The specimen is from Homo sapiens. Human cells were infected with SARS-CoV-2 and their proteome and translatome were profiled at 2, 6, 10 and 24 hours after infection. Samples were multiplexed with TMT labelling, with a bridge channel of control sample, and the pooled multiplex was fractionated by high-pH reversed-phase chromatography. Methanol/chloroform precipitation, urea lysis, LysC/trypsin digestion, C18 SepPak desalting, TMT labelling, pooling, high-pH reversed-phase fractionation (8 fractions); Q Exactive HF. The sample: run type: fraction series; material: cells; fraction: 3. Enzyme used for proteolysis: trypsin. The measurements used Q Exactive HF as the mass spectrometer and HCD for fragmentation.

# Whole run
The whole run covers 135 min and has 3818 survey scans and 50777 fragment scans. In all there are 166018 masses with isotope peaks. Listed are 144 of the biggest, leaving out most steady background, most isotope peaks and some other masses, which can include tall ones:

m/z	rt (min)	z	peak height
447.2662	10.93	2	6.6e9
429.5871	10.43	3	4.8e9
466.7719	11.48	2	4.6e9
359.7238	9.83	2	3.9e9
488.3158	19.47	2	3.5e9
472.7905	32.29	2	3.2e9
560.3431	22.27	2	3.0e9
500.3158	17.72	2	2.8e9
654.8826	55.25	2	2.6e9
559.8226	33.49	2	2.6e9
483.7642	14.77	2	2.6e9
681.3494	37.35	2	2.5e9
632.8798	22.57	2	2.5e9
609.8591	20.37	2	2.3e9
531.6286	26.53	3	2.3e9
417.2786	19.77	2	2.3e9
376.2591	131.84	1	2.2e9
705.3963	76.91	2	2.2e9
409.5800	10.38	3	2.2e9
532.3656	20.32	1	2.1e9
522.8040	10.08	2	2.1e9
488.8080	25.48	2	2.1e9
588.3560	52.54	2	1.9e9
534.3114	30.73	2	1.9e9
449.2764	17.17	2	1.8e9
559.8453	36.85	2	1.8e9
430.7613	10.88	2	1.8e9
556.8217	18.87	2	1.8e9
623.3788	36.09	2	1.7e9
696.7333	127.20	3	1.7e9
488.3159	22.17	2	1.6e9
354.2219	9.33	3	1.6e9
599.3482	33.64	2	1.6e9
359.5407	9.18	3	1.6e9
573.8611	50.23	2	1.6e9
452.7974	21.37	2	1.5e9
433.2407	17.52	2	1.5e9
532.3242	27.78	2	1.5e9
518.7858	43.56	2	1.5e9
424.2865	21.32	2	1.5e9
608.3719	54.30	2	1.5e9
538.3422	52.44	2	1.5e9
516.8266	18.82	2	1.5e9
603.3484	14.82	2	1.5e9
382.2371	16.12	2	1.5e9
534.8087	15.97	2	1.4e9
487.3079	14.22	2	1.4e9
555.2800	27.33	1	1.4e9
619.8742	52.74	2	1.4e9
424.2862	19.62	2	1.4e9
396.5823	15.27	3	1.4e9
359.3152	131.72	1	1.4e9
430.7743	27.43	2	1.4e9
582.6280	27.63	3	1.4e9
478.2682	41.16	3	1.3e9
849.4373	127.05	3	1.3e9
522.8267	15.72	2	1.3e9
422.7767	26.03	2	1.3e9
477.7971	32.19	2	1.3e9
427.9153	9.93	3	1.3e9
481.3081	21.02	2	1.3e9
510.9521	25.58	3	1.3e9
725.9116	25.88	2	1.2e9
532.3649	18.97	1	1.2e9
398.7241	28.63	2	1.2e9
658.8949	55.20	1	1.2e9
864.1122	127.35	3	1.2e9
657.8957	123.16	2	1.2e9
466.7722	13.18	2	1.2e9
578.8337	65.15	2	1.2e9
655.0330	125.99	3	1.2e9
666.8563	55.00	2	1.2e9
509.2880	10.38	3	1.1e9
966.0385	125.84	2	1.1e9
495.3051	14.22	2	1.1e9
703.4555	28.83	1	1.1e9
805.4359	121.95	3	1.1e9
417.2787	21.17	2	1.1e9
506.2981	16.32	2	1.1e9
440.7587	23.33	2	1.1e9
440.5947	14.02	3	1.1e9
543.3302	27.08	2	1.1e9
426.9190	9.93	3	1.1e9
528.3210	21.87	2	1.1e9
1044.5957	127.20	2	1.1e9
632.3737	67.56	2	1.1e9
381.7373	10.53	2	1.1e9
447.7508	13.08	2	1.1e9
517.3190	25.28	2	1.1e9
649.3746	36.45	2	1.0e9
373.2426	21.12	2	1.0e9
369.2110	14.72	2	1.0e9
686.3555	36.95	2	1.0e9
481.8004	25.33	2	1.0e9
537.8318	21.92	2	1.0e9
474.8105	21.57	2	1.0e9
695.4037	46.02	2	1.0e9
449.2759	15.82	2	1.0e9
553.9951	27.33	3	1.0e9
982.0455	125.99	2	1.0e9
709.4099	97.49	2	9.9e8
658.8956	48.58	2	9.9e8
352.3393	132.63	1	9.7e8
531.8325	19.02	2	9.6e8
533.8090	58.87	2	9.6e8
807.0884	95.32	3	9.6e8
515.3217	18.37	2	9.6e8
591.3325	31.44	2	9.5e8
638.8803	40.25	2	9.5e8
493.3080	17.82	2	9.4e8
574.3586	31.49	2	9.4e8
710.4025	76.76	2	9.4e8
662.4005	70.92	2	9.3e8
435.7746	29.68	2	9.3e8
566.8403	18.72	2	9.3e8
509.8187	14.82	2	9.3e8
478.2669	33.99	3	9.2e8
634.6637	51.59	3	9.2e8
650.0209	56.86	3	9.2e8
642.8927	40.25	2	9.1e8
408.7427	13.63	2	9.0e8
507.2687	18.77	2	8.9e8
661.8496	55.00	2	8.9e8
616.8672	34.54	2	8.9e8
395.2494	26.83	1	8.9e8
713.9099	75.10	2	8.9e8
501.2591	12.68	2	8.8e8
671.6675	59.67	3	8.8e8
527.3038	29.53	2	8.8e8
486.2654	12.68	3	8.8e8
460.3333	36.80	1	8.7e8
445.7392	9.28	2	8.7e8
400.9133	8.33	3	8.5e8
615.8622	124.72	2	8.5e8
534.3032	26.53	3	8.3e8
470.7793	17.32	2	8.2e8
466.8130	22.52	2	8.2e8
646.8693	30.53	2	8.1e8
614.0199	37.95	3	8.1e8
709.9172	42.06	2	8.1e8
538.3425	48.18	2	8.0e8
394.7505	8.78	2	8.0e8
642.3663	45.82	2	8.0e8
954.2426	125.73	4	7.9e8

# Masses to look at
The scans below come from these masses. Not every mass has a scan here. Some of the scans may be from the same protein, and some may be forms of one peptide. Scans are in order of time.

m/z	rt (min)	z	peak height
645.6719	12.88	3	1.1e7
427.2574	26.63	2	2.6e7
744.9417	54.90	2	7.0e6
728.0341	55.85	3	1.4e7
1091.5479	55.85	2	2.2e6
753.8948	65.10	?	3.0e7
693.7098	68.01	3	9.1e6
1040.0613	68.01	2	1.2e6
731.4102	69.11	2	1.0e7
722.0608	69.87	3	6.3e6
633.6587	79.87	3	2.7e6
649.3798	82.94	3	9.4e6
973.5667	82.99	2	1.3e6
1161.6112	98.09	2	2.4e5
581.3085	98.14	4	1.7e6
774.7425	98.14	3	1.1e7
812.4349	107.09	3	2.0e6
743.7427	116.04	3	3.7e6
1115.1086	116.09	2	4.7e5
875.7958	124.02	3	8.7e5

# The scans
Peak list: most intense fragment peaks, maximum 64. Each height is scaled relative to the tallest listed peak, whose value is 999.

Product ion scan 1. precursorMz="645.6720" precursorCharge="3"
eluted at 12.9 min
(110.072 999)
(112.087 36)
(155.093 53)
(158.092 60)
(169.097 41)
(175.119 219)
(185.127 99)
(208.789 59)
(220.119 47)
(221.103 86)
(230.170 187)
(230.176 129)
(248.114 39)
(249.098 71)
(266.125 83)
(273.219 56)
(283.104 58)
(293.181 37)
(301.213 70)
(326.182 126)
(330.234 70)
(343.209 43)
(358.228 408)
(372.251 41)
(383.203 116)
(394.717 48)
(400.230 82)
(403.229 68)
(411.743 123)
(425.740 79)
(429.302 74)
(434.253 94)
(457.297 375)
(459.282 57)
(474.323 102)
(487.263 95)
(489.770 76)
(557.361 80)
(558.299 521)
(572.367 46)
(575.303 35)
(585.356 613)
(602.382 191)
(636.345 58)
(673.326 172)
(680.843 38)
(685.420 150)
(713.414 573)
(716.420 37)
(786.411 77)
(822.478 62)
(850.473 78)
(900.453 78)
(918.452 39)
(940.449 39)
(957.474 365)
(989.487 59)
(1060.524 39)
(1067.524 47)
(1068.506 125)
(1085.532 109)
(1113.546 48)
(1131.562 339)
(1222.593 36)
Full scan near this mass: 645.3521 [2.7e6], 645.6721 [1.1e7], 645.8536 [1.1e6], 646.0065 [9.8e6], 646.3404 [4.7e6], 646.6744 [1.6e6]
Peak identities:
- 175.119: y1 +R
- 343.209: y3 +PA
- 400.230: y4 +G
- 487.263: y5 +S
- 558.299: y6 +A
- 673.326: y7 +D
- 786.411: y8 +L
- 900.453: y9 +N
- 957.474: y10 +G
- 1085.532: y11 +Q
- 1222.593: y12 +H
- 358.228: b1 +(+229.16)-Q
- 457.297: b2 +V
- 585.356: b3 +Q
- 713.414: b4 +Q
- 850.473: b5 +H
- 425.740: b5^2+
- 489.770: b6^2+ +Q
- 575.303: b8^2+ +GN
- 158.092: y1-NH3
- 326.182: y3-NH3
- 383.203: y4-NH3
- 940.449: y10-NH3
- 1067.524: y11-H2O
- 1068.506: y11-NH3
- 680.843: b10-NH3^2+
- 330.234: a1
- 429.302: a2
- 557.361: a3
- 685.420: a4
- 822.478: a5
- 169.097: PA internal
- 266.125: QH internal
- 110.072: imm(H)
- 112.087: imm(R-NH3)
- 230.170: whole tag
Candidate: (+229.16)-QVQQHQGNLDASGPAR
ID confidence: confident, 99%
Source protein: Cytochrome P450 2S1 (CYP2S1, Q96SQ9)

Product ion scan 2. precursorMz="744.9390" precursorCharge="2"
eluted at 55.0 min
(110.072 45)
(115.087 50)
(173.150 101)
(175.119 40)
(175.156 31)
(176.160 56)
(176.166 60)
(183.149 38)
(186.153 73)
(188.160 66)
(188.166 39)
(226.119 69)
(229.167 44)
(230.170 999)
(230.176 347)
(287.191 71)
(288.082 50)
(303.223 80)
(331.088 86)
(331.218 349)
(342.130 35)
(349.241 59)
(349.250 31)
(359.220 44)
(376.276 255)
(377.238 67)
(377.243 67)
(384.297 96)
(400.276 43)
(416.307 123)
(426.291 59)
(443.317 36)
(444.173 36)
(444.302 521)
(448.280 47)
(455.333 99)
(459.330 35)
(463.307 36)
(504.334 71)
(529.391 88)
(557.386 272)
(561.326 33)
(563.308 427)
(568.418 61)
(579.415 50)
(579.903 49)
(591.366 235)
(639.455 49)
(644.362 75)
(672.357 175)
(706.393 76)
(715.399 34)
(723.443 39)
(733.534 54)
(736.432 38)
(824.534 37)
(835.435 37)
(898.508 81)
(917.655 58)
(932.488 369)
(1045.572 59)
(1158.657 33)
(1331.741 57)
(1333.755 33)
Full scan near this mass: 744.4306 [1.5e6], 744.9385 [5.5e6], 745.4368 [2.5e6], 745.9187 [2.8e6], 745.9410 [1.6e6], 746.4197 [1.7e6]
Peak identities:
- 376.276: y1 +K(+229.16)
- 504.334: y2 +Q
- 591.366: y3 +S
- 706.393: y4 +D
- 835.435: y5 +E
- 932.488: y6 +P
- 1045.572: y7 +L
- 1158.657: y8 +L
- 331.218: b1 +(+229.16)-T
- 444.302: b2 +L
- 557.386: b3 +L
- 898.508: b6 +PED
- 426.291: b2-H2O
- 303.223: a1
- 416.307: a2
- 529.391: a3
- 342.130: PED internal
- 230.170: whole tag
Candidate: (+229.16)-TLLPEDSQK(+229.16)
ID confidence: confident, 99%
Source protein: Microtubule-actin cross-linking factor 1, isoforms 1/2/3/4/5 (MACF1, Q9UPN3)

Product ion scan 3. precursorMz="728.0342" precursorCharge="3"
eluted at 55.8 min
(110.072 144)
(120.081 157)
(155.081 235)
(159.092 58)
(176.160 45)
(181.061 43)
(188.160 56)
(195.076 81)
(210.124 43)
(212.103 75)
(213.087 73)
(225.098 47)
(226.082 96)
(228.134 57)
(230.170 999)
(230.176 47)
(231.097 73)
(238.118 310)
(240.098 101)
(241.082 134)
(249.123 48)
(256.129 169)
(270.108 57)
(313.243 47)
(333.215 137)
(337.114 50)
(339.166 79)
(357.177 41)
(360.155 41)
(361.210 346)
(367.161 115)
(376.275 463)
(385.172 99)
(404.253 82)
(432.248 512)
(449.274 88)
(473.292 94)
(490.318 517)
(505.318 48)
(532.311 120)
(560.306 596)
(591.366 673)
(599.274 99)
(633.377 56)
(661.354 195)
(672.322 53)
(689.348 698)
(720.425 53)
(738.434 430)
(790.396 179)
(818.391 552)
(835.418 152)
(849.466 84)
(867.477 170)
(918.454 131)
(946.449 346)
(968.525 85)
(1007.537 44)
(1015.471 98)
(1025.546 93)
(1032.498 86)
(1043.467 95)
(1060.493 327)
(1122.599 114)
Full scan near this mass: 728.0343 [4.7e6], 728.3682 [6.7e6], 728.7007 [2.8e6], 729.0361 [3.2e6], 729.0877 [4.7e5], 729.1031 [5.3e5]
Peak identities:
- 376.275: y1 +K(+229.16)
- 490.318: y2 +N
- 591.366: y3 +T
- 738.434: y4 +F
- 867.477: y5 +E
- 968.525: y6 +T
- 1025.546: y7 +G
- 1122.599: y8 +P
- 361.210: b1 +(+229.16)-M
- 432.248: b2 +A
- 560.306: b3 +Q
- 689.348: b4 +E
- 818.391: b5 +E
- 946.449: b6 +Q
- 1060.493: b7 +N
- 473.292: y2-NH3
- 720.425: y4-H2O
- 849.466: y5-H2O
- 1007.537: y7-H2O
- 672.322: b4-NH3
- 1043.467: b7-NH3
- 333.215: a1
- 404.253: a2
- 532.311: a3
- 661.354: a4
- 790.396: a5
- 918.454: a6
- 1032.498: a7
- 155.081: PG internal
- 212.103: NP internal
- 213.087: TE-H2O internal
- 231.097: TE internal
- 238.118: PGT-H2O internal
- 249.123: FT internal
- 256.129: PGT internal
- 385.172: PGTE internal
- 120.081: imm(F)
- 230.170: whole tag
Candidate: (+229.16)-MAQEEQNPGTEFTNK(+229.16)
ID confidence: confident, 99%
Source protein: Cytochrome P450 2S1 (CYP2S1, Q96SQ9)

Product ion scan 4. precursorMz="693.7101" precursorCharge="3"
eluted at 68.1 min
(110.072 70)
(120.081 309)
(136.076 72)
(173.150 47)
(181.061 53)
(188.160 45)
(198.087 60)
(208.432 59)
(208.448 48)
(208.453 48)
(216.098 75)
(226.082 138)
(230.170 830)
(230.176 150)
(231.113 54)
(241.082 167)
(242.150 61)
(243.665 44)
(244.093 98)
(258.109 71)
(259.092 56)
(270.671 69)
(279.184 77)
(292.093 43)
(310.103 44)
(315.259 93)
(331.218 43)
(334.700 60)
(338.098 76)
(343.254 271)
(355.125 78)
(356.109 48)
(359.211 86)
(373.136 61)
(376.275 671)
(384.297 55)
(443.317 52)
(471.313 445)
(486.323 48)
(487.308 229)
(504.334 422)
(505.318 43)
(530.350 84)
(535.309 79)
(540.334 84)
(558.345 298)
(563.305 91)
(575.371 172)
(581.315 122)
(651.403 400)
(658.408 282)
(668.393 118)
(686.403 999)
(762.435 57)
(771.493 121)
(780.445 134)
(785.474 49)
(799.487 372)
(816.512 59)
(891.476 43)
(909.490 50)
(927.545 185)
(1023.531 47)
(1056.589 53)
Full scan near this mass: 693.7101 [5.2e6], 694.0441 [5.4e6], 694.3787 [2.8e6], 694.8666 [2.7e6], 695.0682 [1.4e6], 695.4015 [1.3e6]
Peak identities:
- 376.275: y1 +K(+229.16)
- 504.334: y2 +Q
- 651.403: y3 +F
- 780.445: y4 +E
- 909.490: y5 +E
- 1023.531: y6 +N
- 343.254: b1 +(+229.16)-L
- 471.313: b2 +Q
- 558.345: b3 +S
- 686.403: b4 +Q
- 799.487: b5 +L
- 927.545: b6 +Q
- 1056.589: b7 +E
- 486.323: y2-H2O
- 487.308: y2-NH3
- 762.435: y4-H2O
- 891.476: y5-H2O
- 540.334: b3-H2O
- 668.393: b4-H2O
- 315.259: a1
- 443.317: a2
- 530.350: a3
- 658.408: a4
- 771.493: a5
- 198.087: QS-H2O internal
- 216.098: QS internal
- 226.082: EN-H2O internal
- 241.082: EE-H2O internal
- 242.150: QL internal
- 244.093: EN internal
- 258.109: QE internal
- 259.092: EE internal
- 355.125: ENE-H2O internal
- 373.136: ENE internal
- 120.081: imm(F)
- 230.170: whole tag
Candidate: (+229.16)-LQSQLQENEEFQK(+229.16)
ID confidence: confident, 99%
Source protein: Microtubule-actin cross-linking factor 1, isoforms 1/2/3/4/5 (MACF1, Q9UPN3)

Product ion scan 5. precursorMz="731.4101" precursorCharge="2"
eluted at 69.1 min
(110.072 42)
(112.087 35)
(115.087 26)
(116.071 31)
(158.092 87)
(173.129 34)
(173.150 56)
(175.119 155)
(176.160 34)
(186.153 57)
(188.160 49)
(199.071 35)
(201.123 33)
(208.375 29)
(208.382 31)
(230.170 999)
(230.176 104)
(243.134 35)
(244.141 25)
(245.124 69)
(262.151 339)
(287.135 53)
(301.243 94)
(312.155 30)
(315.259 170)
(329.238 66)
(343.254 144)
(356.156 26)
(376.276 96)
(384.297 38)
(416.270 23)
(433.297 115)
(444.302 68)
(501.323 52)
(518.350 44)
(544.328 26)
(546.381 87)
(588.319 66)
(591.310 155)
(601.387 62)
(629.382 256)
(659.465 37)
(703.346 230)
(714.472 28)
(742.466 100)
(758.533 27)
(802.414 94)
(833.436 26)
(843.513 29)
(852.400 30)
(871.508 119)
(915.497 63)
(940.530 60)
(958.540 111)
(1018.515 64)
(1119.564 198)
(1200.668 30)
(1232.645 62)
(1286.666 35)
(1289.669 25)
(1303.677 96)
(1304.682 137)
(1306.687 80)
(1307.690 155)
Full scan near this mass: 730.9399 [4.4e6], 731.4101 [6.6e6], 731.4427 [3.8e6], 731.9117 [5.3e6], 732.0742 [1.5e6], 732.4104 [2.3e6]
Peak identities:
- 175.119: y1 +R
- 262.151: y2 +S
- 591.310: y5 +SLE
- 833.436: y7 +LE
- 1018.515: y9 +GQ
- 1119.564: y10 +T
- 343.254: b1 +(+229.16)-I
- 444.302: b2 +T
- 501.323: b3 +G
- 629.382: b4 +Q
- 742.466: b5 +L
- 871.508: b6 +E
- 958.540: b7 +S
- 1200.668: b9 +LE
- 158.092: y1-NH3
- 244.141: y2-H2O
- 245.124: y2-NH3
- 940.530: b7-H2O
- 315.259: a1
- 601.387: a4
- 714.472: a5
- 843.513: a6
- 287.135: TGQ internal
- 112.087: imm(R-NH3)
- 230.170: whole tag
Candidate: (+229.16)-ITGQLESLESR
ID confidence: confident, 99%
Source protein: Microtubule-actin cross-linking factor 1, isoforms 1/2/3/4/5 (MACF1, Q9UPN3)

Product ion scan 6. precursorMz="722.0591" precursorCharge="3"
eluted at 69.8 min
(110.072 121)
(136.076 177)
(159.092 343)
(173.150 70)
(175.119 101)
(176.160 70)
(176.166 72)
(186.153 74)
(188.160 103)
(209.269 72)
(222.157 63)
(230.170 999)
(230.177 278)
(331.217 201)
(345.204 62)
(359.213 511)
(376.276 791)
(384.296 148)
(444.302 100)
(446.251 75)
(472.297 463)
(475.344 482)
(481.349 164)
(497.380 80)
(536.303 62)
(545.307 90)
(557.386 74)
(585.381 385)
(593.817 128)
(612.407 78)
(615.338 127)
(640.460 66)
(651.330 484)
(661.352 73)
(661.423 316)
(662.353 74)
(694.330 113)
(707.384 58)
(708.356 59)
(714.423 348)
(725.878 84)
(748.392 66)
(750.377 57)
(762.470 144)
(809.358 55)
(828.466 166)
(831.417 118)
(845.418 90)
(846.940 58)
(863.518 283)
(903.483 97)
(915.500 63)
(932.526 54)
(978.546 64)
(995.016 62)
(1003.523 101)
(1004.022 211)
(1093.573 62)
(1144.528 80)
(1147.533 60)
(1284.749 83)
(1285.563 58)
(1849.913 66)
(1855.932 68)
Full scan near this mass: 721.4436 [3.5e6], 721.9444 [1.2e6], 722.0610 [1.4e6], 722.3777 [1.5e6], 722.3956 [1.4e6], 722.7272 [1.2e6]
Peak identities:
- 376.276: y1 +K(+229.16)
- 475.344: y2 +V
- 661.423: y3 +W
- 331.217: y3^2+
- 762.470: y4 +T
- 863.518: y5 +T
- 978.546: y6 +D
- 1093.573: y7 +D
- 725.878: y10^2+ +NSR
- 846.940: y12^2+ +IE
- 903.483: y13^2+ +L
- 359.213: b1 +(+229.16)-E
- 472.297: b2 +L
- 585.381: b3 +I
- 714.423: b4 +E
- 828.466: b5 +N
- 915.500: b6 +S
- 536.303: b7^2+ +R
- 593.817: b8^2+ +D
- 651.330: b9^2+ +D
- 845.418: b12^2+ +TTW
- 444.302: a2
- 557.386: a3
- 159.092: imm(W)
- 230.170: whole tag
Candidate: (+229.16)-ELIENSRDDTTWVK(+229.16)
ID confidence: confident, 99%
Source protein: Microtubule-actin cross-linking factor 1, isoforms 1/2/3/4/5 (MACF1, Q9UPN3)

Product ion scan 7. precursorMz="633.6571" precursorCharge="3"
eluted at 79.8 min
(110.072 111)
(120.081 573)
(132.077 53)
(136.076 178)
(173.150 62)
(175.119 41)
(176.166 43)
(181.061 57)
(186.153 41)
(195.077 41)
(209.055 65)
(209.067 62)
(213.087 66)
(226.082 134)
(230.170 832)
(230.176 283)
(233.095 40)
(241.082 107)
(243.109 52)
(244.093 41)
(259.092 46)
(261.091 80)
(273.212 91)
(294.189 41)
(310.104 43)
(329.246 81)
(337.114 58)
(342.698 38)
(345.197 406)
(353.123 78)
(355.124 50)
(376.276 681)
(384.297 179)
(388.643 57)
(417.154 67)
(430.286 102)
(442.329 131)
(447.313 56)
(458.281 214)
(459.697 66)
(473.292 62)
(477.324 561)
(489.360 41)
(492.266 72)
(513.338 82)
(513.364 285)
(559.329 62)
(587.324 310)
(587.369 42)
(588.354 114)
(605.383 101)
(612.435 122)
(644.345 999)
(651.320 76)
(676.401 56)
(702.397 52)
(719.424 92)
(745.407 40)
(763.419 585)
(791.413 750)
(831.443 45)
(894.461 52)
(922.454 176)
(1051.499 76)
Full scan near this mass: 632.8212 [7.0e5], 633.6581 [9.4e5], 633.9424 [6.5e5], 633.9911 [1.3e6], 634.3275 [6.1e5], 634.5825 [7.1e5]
Peak identities:
- 376.276: y1 +K(+229.16)
- 477.324: y2 +T
- 605.383: y3 +Q
- 719.424: y4 +N
- 345.197: b1 +(+229.16)-D
- 458.281: b2 +I
- 587.324: b3 +E
- 644.345: b4 +G
- 791.413: b5 +F
- 922.454: b6 +M
- 1051.499: b7 +E
- 587.369: y3-H2O
- 588.354: y3-NH3
- 294.189: y3-H2O^2+
- 702.397: y4-NH3
- 831.443: y5-NH3
- 430.286: a2
- 559.329: a3
- 763.419: a5
- 894.461: a6
- 226.082: EN-H2O internal
- 233.095: ME-CO internal
- 241.082: EE-H2O internal
- 243.109: NQ internal
- 244.093: EN internal
- 259.092: EE internal
- 261.091: ME internal
- 120.081: imm(F)
- 230.170: whole tag
Candidate: (+229.16)-DIEGFMEENQTK(+229.16)
ID confidence: confident, 99%
Source protein: Microtubule-actin cross-linking factor 1, isoforms 1/2/3/4/5 (MACF1, Q9UPN3)

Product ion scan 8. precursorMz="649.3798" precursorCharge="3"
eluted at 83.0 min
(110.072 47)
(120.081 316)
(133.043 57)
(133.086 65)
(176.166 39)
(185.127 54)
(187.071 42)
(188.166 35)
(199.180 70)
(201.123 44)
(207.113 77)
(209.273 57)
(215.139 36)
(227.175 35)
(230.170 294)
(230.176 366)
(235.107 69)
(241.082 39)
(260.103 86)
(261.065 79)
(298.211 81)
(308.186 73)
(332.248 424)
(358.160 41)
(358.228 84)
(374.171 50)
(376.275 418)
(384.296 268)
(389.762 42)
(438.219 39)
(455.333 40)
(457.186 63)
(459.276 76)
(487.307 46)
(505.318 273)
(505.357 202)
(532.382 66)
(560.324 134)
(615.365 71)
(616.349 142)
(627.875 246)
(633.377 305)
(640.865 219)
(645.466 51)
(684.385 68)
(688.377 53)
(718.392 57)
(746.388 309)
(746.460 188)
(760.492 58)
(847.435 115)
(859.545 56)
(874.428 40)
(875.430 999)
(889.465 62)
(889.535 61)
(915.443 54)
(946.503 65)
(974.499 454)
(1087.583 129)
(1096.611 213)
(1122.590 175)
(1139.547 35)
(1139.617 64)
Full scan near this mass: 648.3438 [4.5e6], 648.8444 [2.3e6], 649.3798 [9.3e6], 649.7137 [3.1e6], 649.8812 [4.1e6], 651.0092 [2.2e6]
Peak identities:
- 376.275: y1 +K(+229.16)
- 505.318: y2 +E
- 633.377: y3 +Q
- 746.460: y4 +I
- 859.545: y5 +L
- 358.228: b1 +(+229.16)-Q
- 459.276: b2 +T
- 560.324: b3 +T
- 746.388: b5 +GE
- 875.430: b6 +E
- 974.499: b7 +V
- 1087.583: b8 +L
- 487.307: y2-H2O
- 615.365: y3-H2O
- 616.349: y3-NH3
- 308.186: y3-H2O^2+
- 718.392: a5
- 847.435: a6
- 946.503: a7
- 187.071: GE internal
- 199.180: LL-CO internal
- 227.175: LL internal
- 358.160: EEV internal
- 230.170: whole tag
Candidate: (+229.16)-QTTGEEVLLIQEK(+229.16)
ID confidence: confident, 99%
Source protein: Microtubule-actin cross-linking factor 1, isoforms 1/2/3/4/5 (MACF1, Q9UPN3)

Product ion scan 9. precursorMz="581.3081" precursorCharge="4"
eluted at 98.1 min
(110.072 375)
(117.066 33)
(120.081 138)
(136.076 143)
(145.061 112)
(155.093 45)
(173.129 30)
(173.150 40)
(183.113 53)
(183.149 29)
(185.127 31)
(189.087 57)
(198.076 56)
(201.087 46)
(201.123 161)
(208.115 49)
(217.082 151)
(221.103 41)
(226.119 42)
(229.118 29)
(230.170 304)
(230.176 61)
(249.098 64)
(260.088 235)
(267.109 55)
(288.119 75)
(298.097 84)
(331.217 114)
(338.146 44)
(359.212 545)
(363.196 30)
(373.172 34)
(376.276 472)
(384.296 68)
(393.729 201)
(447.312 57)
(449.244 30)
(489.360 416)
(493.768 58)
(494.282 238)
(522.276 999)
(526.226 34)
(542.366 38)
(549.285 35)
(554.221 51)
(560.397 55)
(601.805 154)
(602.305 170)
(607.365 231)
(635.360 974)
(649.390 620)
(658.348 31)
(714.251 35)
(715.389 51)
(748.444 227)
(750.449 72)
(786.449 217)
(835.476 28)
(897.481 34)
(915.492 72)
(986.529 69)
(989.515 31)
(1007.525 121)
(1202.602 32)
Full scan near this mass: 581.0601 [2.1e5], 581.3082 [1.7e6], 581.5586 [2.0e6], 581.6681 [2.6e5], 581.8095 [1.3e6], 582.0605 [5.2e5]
Peak identities:
- 376.276: y1 +K(+229.16)
- 489.360: y2 +L
- 649.390: y3 +C(+57.02)
- 786.449: y4 +H
- 393.729: y4^2+
- 915.492: y5 +E
- 986.529: y6 +A
- 493.768: y6^2+
- 1202.602: y8 +SE
- 601.805: y8^2+
- 658.348: y9^2+ +I
- 359.212: b1 +(+229.16)-E
- 522.276: b2 +Y
- 635.360: b3 +L
- 748.444: b4 +L
- 835.476: b5 +S
- 1007.525: b7 +GD
- 897.481: y5-H2O
- 449.244: y5-H2O^2+
- 549.285: y7-H2O^2+
- 989.515: b7-H2O
- 331.217: a1
- 494.282: a2
- 607.365: a3
- 117.066: SG-CO internal
- 145.061: SG internal
- 173.129: LS-CO internal
- 183.113: LS-H2O internal
- 189.087: SE-CO internal
- 201.087: EA internal
- 201.123: LS internal
- 217.082: SE internal
- 229.118: DI internal
- 249.098: EH-H2O internal
- 260.088: SGD internal
- 267.109: EH internal
- 288.119: SEA internal
- 298.097: HC(+57.02) internal
- 338.146: AEH internal
- 373.172: LSGD internal
- 110.072: imm(H)
- 136.076: imm(Y)
- 230.170: whole tag
- 602.305: y8^2+ isotope
Candidate: (+229.16)-EYLLSGDISEAEHC(+57.02)LK(+229.16)
ID confidence: confident, 99%
Source protein: Programmed cell death protein 4 (PDCD4, Q53EL6)

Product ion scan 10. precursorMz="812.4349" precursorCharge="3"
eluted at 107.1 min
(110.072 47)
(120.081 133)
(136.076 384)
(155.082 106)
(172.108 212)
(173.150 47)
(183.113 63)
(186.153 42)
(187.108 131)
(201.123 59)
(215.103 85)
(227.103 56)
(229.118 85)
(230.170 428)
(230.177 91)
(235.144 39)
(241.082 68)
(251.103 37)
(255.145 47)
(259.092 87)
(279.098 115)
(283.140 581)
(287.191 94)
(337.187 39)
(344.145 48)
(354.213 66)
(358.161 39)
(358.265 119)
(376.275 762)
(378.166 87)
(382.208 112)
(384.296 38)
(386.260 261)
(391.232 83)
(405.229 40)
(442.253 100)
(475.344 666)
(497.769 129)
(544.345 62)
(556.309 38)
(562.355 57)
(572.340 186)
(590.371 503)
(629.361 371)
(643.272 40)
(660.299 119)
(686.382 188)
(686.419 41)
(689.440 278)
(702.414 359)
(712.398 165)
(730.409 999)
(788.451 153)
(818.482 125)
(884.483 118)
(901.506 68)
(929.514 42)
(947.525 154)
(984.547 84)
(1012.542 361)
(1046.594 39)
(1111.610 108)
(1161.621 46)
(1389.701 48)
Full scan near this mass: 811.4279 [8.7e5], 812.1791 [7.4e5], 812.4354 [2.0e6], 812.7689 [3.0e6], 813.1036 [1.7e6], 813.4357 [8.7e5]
Peak identities:
- 376.275: y1 +K(+229.16)
- 475.344: y2 +V
- 590.371: y3 +D
- 689.440: y4 +V
- 818.482: y5 +E
- 947.525: y6 +E
- 1046.594: y7 +V
- 1161.621: y8 +D
- 287.191: b1 +(+229.16)-G
- 386.260: b2 +V
- 572.340: b3 +W
- 629.361: b4 +G
- 730.409: b5 +T
- 884.483: b7 +PG
- 1012.542: b8 +Q
- 1111.610: b9 +V
- 1389.701: b11 +YD
- 929.514: y6-H2O
- 712.398: b5-H2O
- 358.265: a2
- 544.345: a3
- 702.414: a5
- 984.547: a8
- 155.082: PG internal
- 187.108: DV-CO internal
- 201.123: VE-CO internal
- 215.103: DV internal
- 229.118: VE internal
- 241.082: EE-H2O internal
- 251.103: YD-CO internal
- 259.092: EE internal
- 279.098: YD internal
- 283.140: PGQ internal
- 344.145: DVE internal
- 358.161: VEE internal
- 378.166: VYD internal
- 382.208: PGQV internal
- 660.299: PGQVYD internal
- 136.076: imm(Y)
- 230.170: whole tag
Candidate: (+229.16)-GVWGTPGQVYDVEEVDVK(+229.16)
ID confidence: confident, 99%
Source protein: Programmed cell death protein 4 (PDCD4, Q53EL6)

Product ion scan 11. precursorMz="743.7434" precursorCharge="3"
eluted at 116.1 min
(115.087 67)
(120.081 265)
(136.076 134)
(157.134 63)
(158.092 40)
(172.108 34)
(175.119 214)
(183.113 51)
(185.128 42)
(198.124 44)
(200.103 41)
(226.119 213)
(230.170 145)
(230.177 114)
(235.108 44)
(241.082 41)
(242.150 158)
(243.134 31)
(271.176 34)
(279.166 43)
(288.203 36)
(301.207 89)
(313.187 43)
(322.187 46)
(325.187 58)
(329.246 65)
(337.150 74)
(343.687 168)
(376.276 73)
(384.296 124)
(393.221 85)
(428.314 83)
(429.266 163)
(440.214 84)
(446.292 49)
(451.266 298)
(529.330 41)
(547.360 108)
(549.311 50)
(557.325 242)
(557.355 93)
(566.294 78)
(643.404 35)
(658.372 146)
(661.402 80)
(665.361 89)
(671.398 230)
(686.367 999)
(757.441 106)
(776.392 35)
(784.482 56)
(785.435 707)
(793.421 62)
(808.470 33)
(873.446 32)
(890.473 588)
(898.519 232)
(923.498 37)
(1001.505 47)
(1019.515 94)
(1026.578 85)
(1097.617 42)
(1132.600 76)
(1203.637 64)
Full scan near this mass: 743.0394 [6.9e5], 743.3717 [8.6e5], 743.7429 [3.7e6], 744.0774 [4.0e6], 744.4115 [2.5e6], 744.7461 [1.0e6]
Peak identities:
- 175.119: y1 +R
- 288.203: y2 +L
- 451.266: y3 +Y
- 566.294: y4 +D
- 665.361: y5 +V
- 793.421: y6 +Q
- 890.473: y7 +P
- 1019.515: y8 +E
- 1132.600: y9 +L
- 1203.637: y10 +A
- 301.207: b1 +(+229.16)-A
- 429.266: b2 +Q
- 557.325: b3 +Q
- 686.367: b4 +E
- 785.435: b5 +V
- 898.519: b6 +L
- 1026.578: b7 +Q
- 1097.617: b8 +A
- 158.092: y1-NH3
- 271.176: y2-NH3
- 776.392: y6-NH3
- 873.446: y7-NH3
- 1001.505: y8-H2O
- 529.330: a3
- 658.372: a4
- 757.441: a5
- 157.134: AL-CO internal
- 172.108: QA-CO internal
- 185.128: AL internal
- 198.124: PQ-CO internal
- 200.103: QA internal
- 226.119: PQ internal
- 242.150: LQ internal
- 243.134: LE internal
- 313.187: LQA internal
- 325.187: PQV internal
- 440.214: PQVD internal
- 136.076: imm(Y)
- 230.170: whole tag
Candidate: (+229.16)-AQQEVLQALEPQVDYLR
ID confidence: confident, 99%
Source protein: Microtubule-actin cross-linking factor 1, isoforms 1/2/3/4/5 (MACF1, Q9UPN3)

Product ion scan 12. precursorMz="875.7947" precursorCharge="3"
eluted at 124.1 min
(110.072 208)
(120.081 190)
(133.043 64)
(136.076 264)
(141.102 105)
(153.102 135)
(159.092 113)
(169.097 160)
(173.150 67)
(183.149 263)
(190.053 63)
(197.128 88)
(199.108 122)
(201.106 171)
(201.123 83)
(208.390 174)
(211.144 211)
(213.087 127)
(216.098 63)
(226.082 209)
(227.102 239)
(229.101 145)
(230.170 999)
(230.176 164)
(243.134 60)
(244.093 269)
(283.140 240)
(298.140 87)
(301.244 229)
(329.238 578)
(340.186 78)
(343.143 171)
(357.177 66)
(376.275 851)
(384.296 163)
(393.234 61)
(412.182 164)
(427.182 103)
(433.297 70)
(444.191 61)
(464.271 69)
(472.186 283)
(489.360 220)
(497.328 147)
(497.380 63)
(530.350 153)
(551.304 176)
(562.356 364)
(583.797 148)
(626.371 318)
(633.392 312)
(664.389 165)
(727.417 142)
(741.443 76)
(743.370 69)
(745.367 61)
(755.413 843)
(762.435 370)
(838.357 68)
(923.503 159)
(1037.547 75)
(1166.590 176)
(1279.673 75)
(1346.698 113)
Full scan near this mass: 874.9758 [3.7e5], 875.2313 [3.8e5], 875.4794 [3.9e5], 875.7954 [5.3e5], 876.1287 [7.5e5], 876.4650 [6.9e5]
Peak identities:
- 376.275: y1 +K(+229.16)
- 562.356: y2 +W
- 633.392: y3 +A
- 762.435: y4 +E
- 1346.698: y9
- 329.238: b1 +(+229.16)-V
- 497.328: b3 +PA
- 626.371: b4 +E
- 755.413: b5 +E
- 923.503: b7 +PA
- 1037.547: b8 +N
- 1166.590: b9 +E
- 1279.673: b10 +L
- 301.244: a1
- 727.417: a5
- 283.140: PAN internal
- 298.140: PAE internal
- 340.186: ELP internal
- 343.143: PMN internal
- 357.177: NEL internal
- 412.182: EPAN internal
- 427.182: PAEE internal
- 472.186: PMNE internal
- 159.092: imm(W)
- 230.170: whole tag
Candidate: (+229.16)-VPAEEPANELPMNEIEAWK(+229.16)
ID confidence: confident, 99%
Source protein: 5'-3' exonuclease PLD3 (PLD3, Q8IV08)

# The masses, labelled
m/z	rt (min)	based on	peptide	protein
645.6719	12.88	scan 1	(+229.16)-QVQQHQGNLDASGPAR	CYP2S1
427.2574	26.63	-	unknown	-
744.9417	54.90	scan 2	(+229.16)-TLLPEDSQK(+229.16)	MACF1
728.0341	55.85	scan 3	(+229.16)-MAQEEQNPGTEFTNK(+229.16)	CYP2S1
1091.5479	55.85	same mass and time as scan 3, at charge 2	(+229.16)-MAQEEQNPGTEFTNK(+229.16)	CYP2S1
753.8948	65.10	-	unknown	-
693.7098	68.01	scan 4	(+229.16)-LQSQLQENEEFQK(+229.16)	MACF1
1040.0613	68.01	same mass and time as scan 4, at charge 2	(+229.16)-LQSQLQENEEFQK(+229.16)	MACF1
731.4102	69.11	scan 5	(+229.16)-ITGQLESLESR	MACF1
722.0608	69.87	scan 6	(+229.16)-ELIENSRDDTTWVK(+229.16)	MACF1
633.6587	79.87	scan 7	(+229.16)-DIEGFMEENQTK(+229.16)	MACF1
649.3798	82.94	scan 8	(+229.16)-QTTGEEVLLIQEK(+229.16)	MACF1
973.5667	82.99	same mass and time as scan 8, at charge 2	(+229.16)-QTTGEEVLLIQEK(+229.16)	MACF1
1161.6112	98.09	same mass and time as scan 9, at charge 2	(+229.16)-EYLLSGDISEAEHC(+57.02)LK(+229.16)	PDCD4
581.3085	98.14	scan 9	(+229.16)-EYLLSGDISEAEHC(+57.02)LK(+229.16)	PDCD4
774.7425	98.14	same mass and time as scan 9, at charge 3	(+229.16)-EYLLSGDISEAEHC(+57.02)LK(+229.16)	PDCD4
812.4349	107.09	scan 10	(+229.16)-GVWGTPGQVYDVEEVDVK(+229.16)	PDCD4
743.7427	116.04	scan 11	(+229.16)-AQQEVLQALEPQVDYLR	MACF1
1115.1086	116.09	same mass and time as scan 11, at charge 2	(+229.16)-AQQEVLQALEPQVDYLR	MACF1
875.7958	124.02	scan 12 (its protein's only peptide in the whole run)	(+229.16)-VPAEEPANELPMNEIEAWK(+229.16)	PLD3 (rests on one peptide)

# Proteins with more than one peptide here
- Scans 1 and 3: 2 peptides of Cytochrome P450 2S1 (CYP2S1, Q96SQ9). These scans cover residues 251-266 and 276-290 of its 504 residues.
- Scans 2, 4, 5, 6, 7, 8 and 11: 7 peptides of Microtubule-actin cross-linking factor 1, isoforms 1/2/3/4/5 (MACF1, Q9UPN3). These scans cover residues 3679-3690, 4834-4846, 5059-5075, 5423-5433, 5523-5535, 6622-6630 and 6727-6740 of its 7388 residues.
- Scans 9 and 10: 2 peptides of Programmed cell death protein 4 (PDCD4, Q53EL6). These scans cover residues 122-139 and 337-352 of its 469 residues.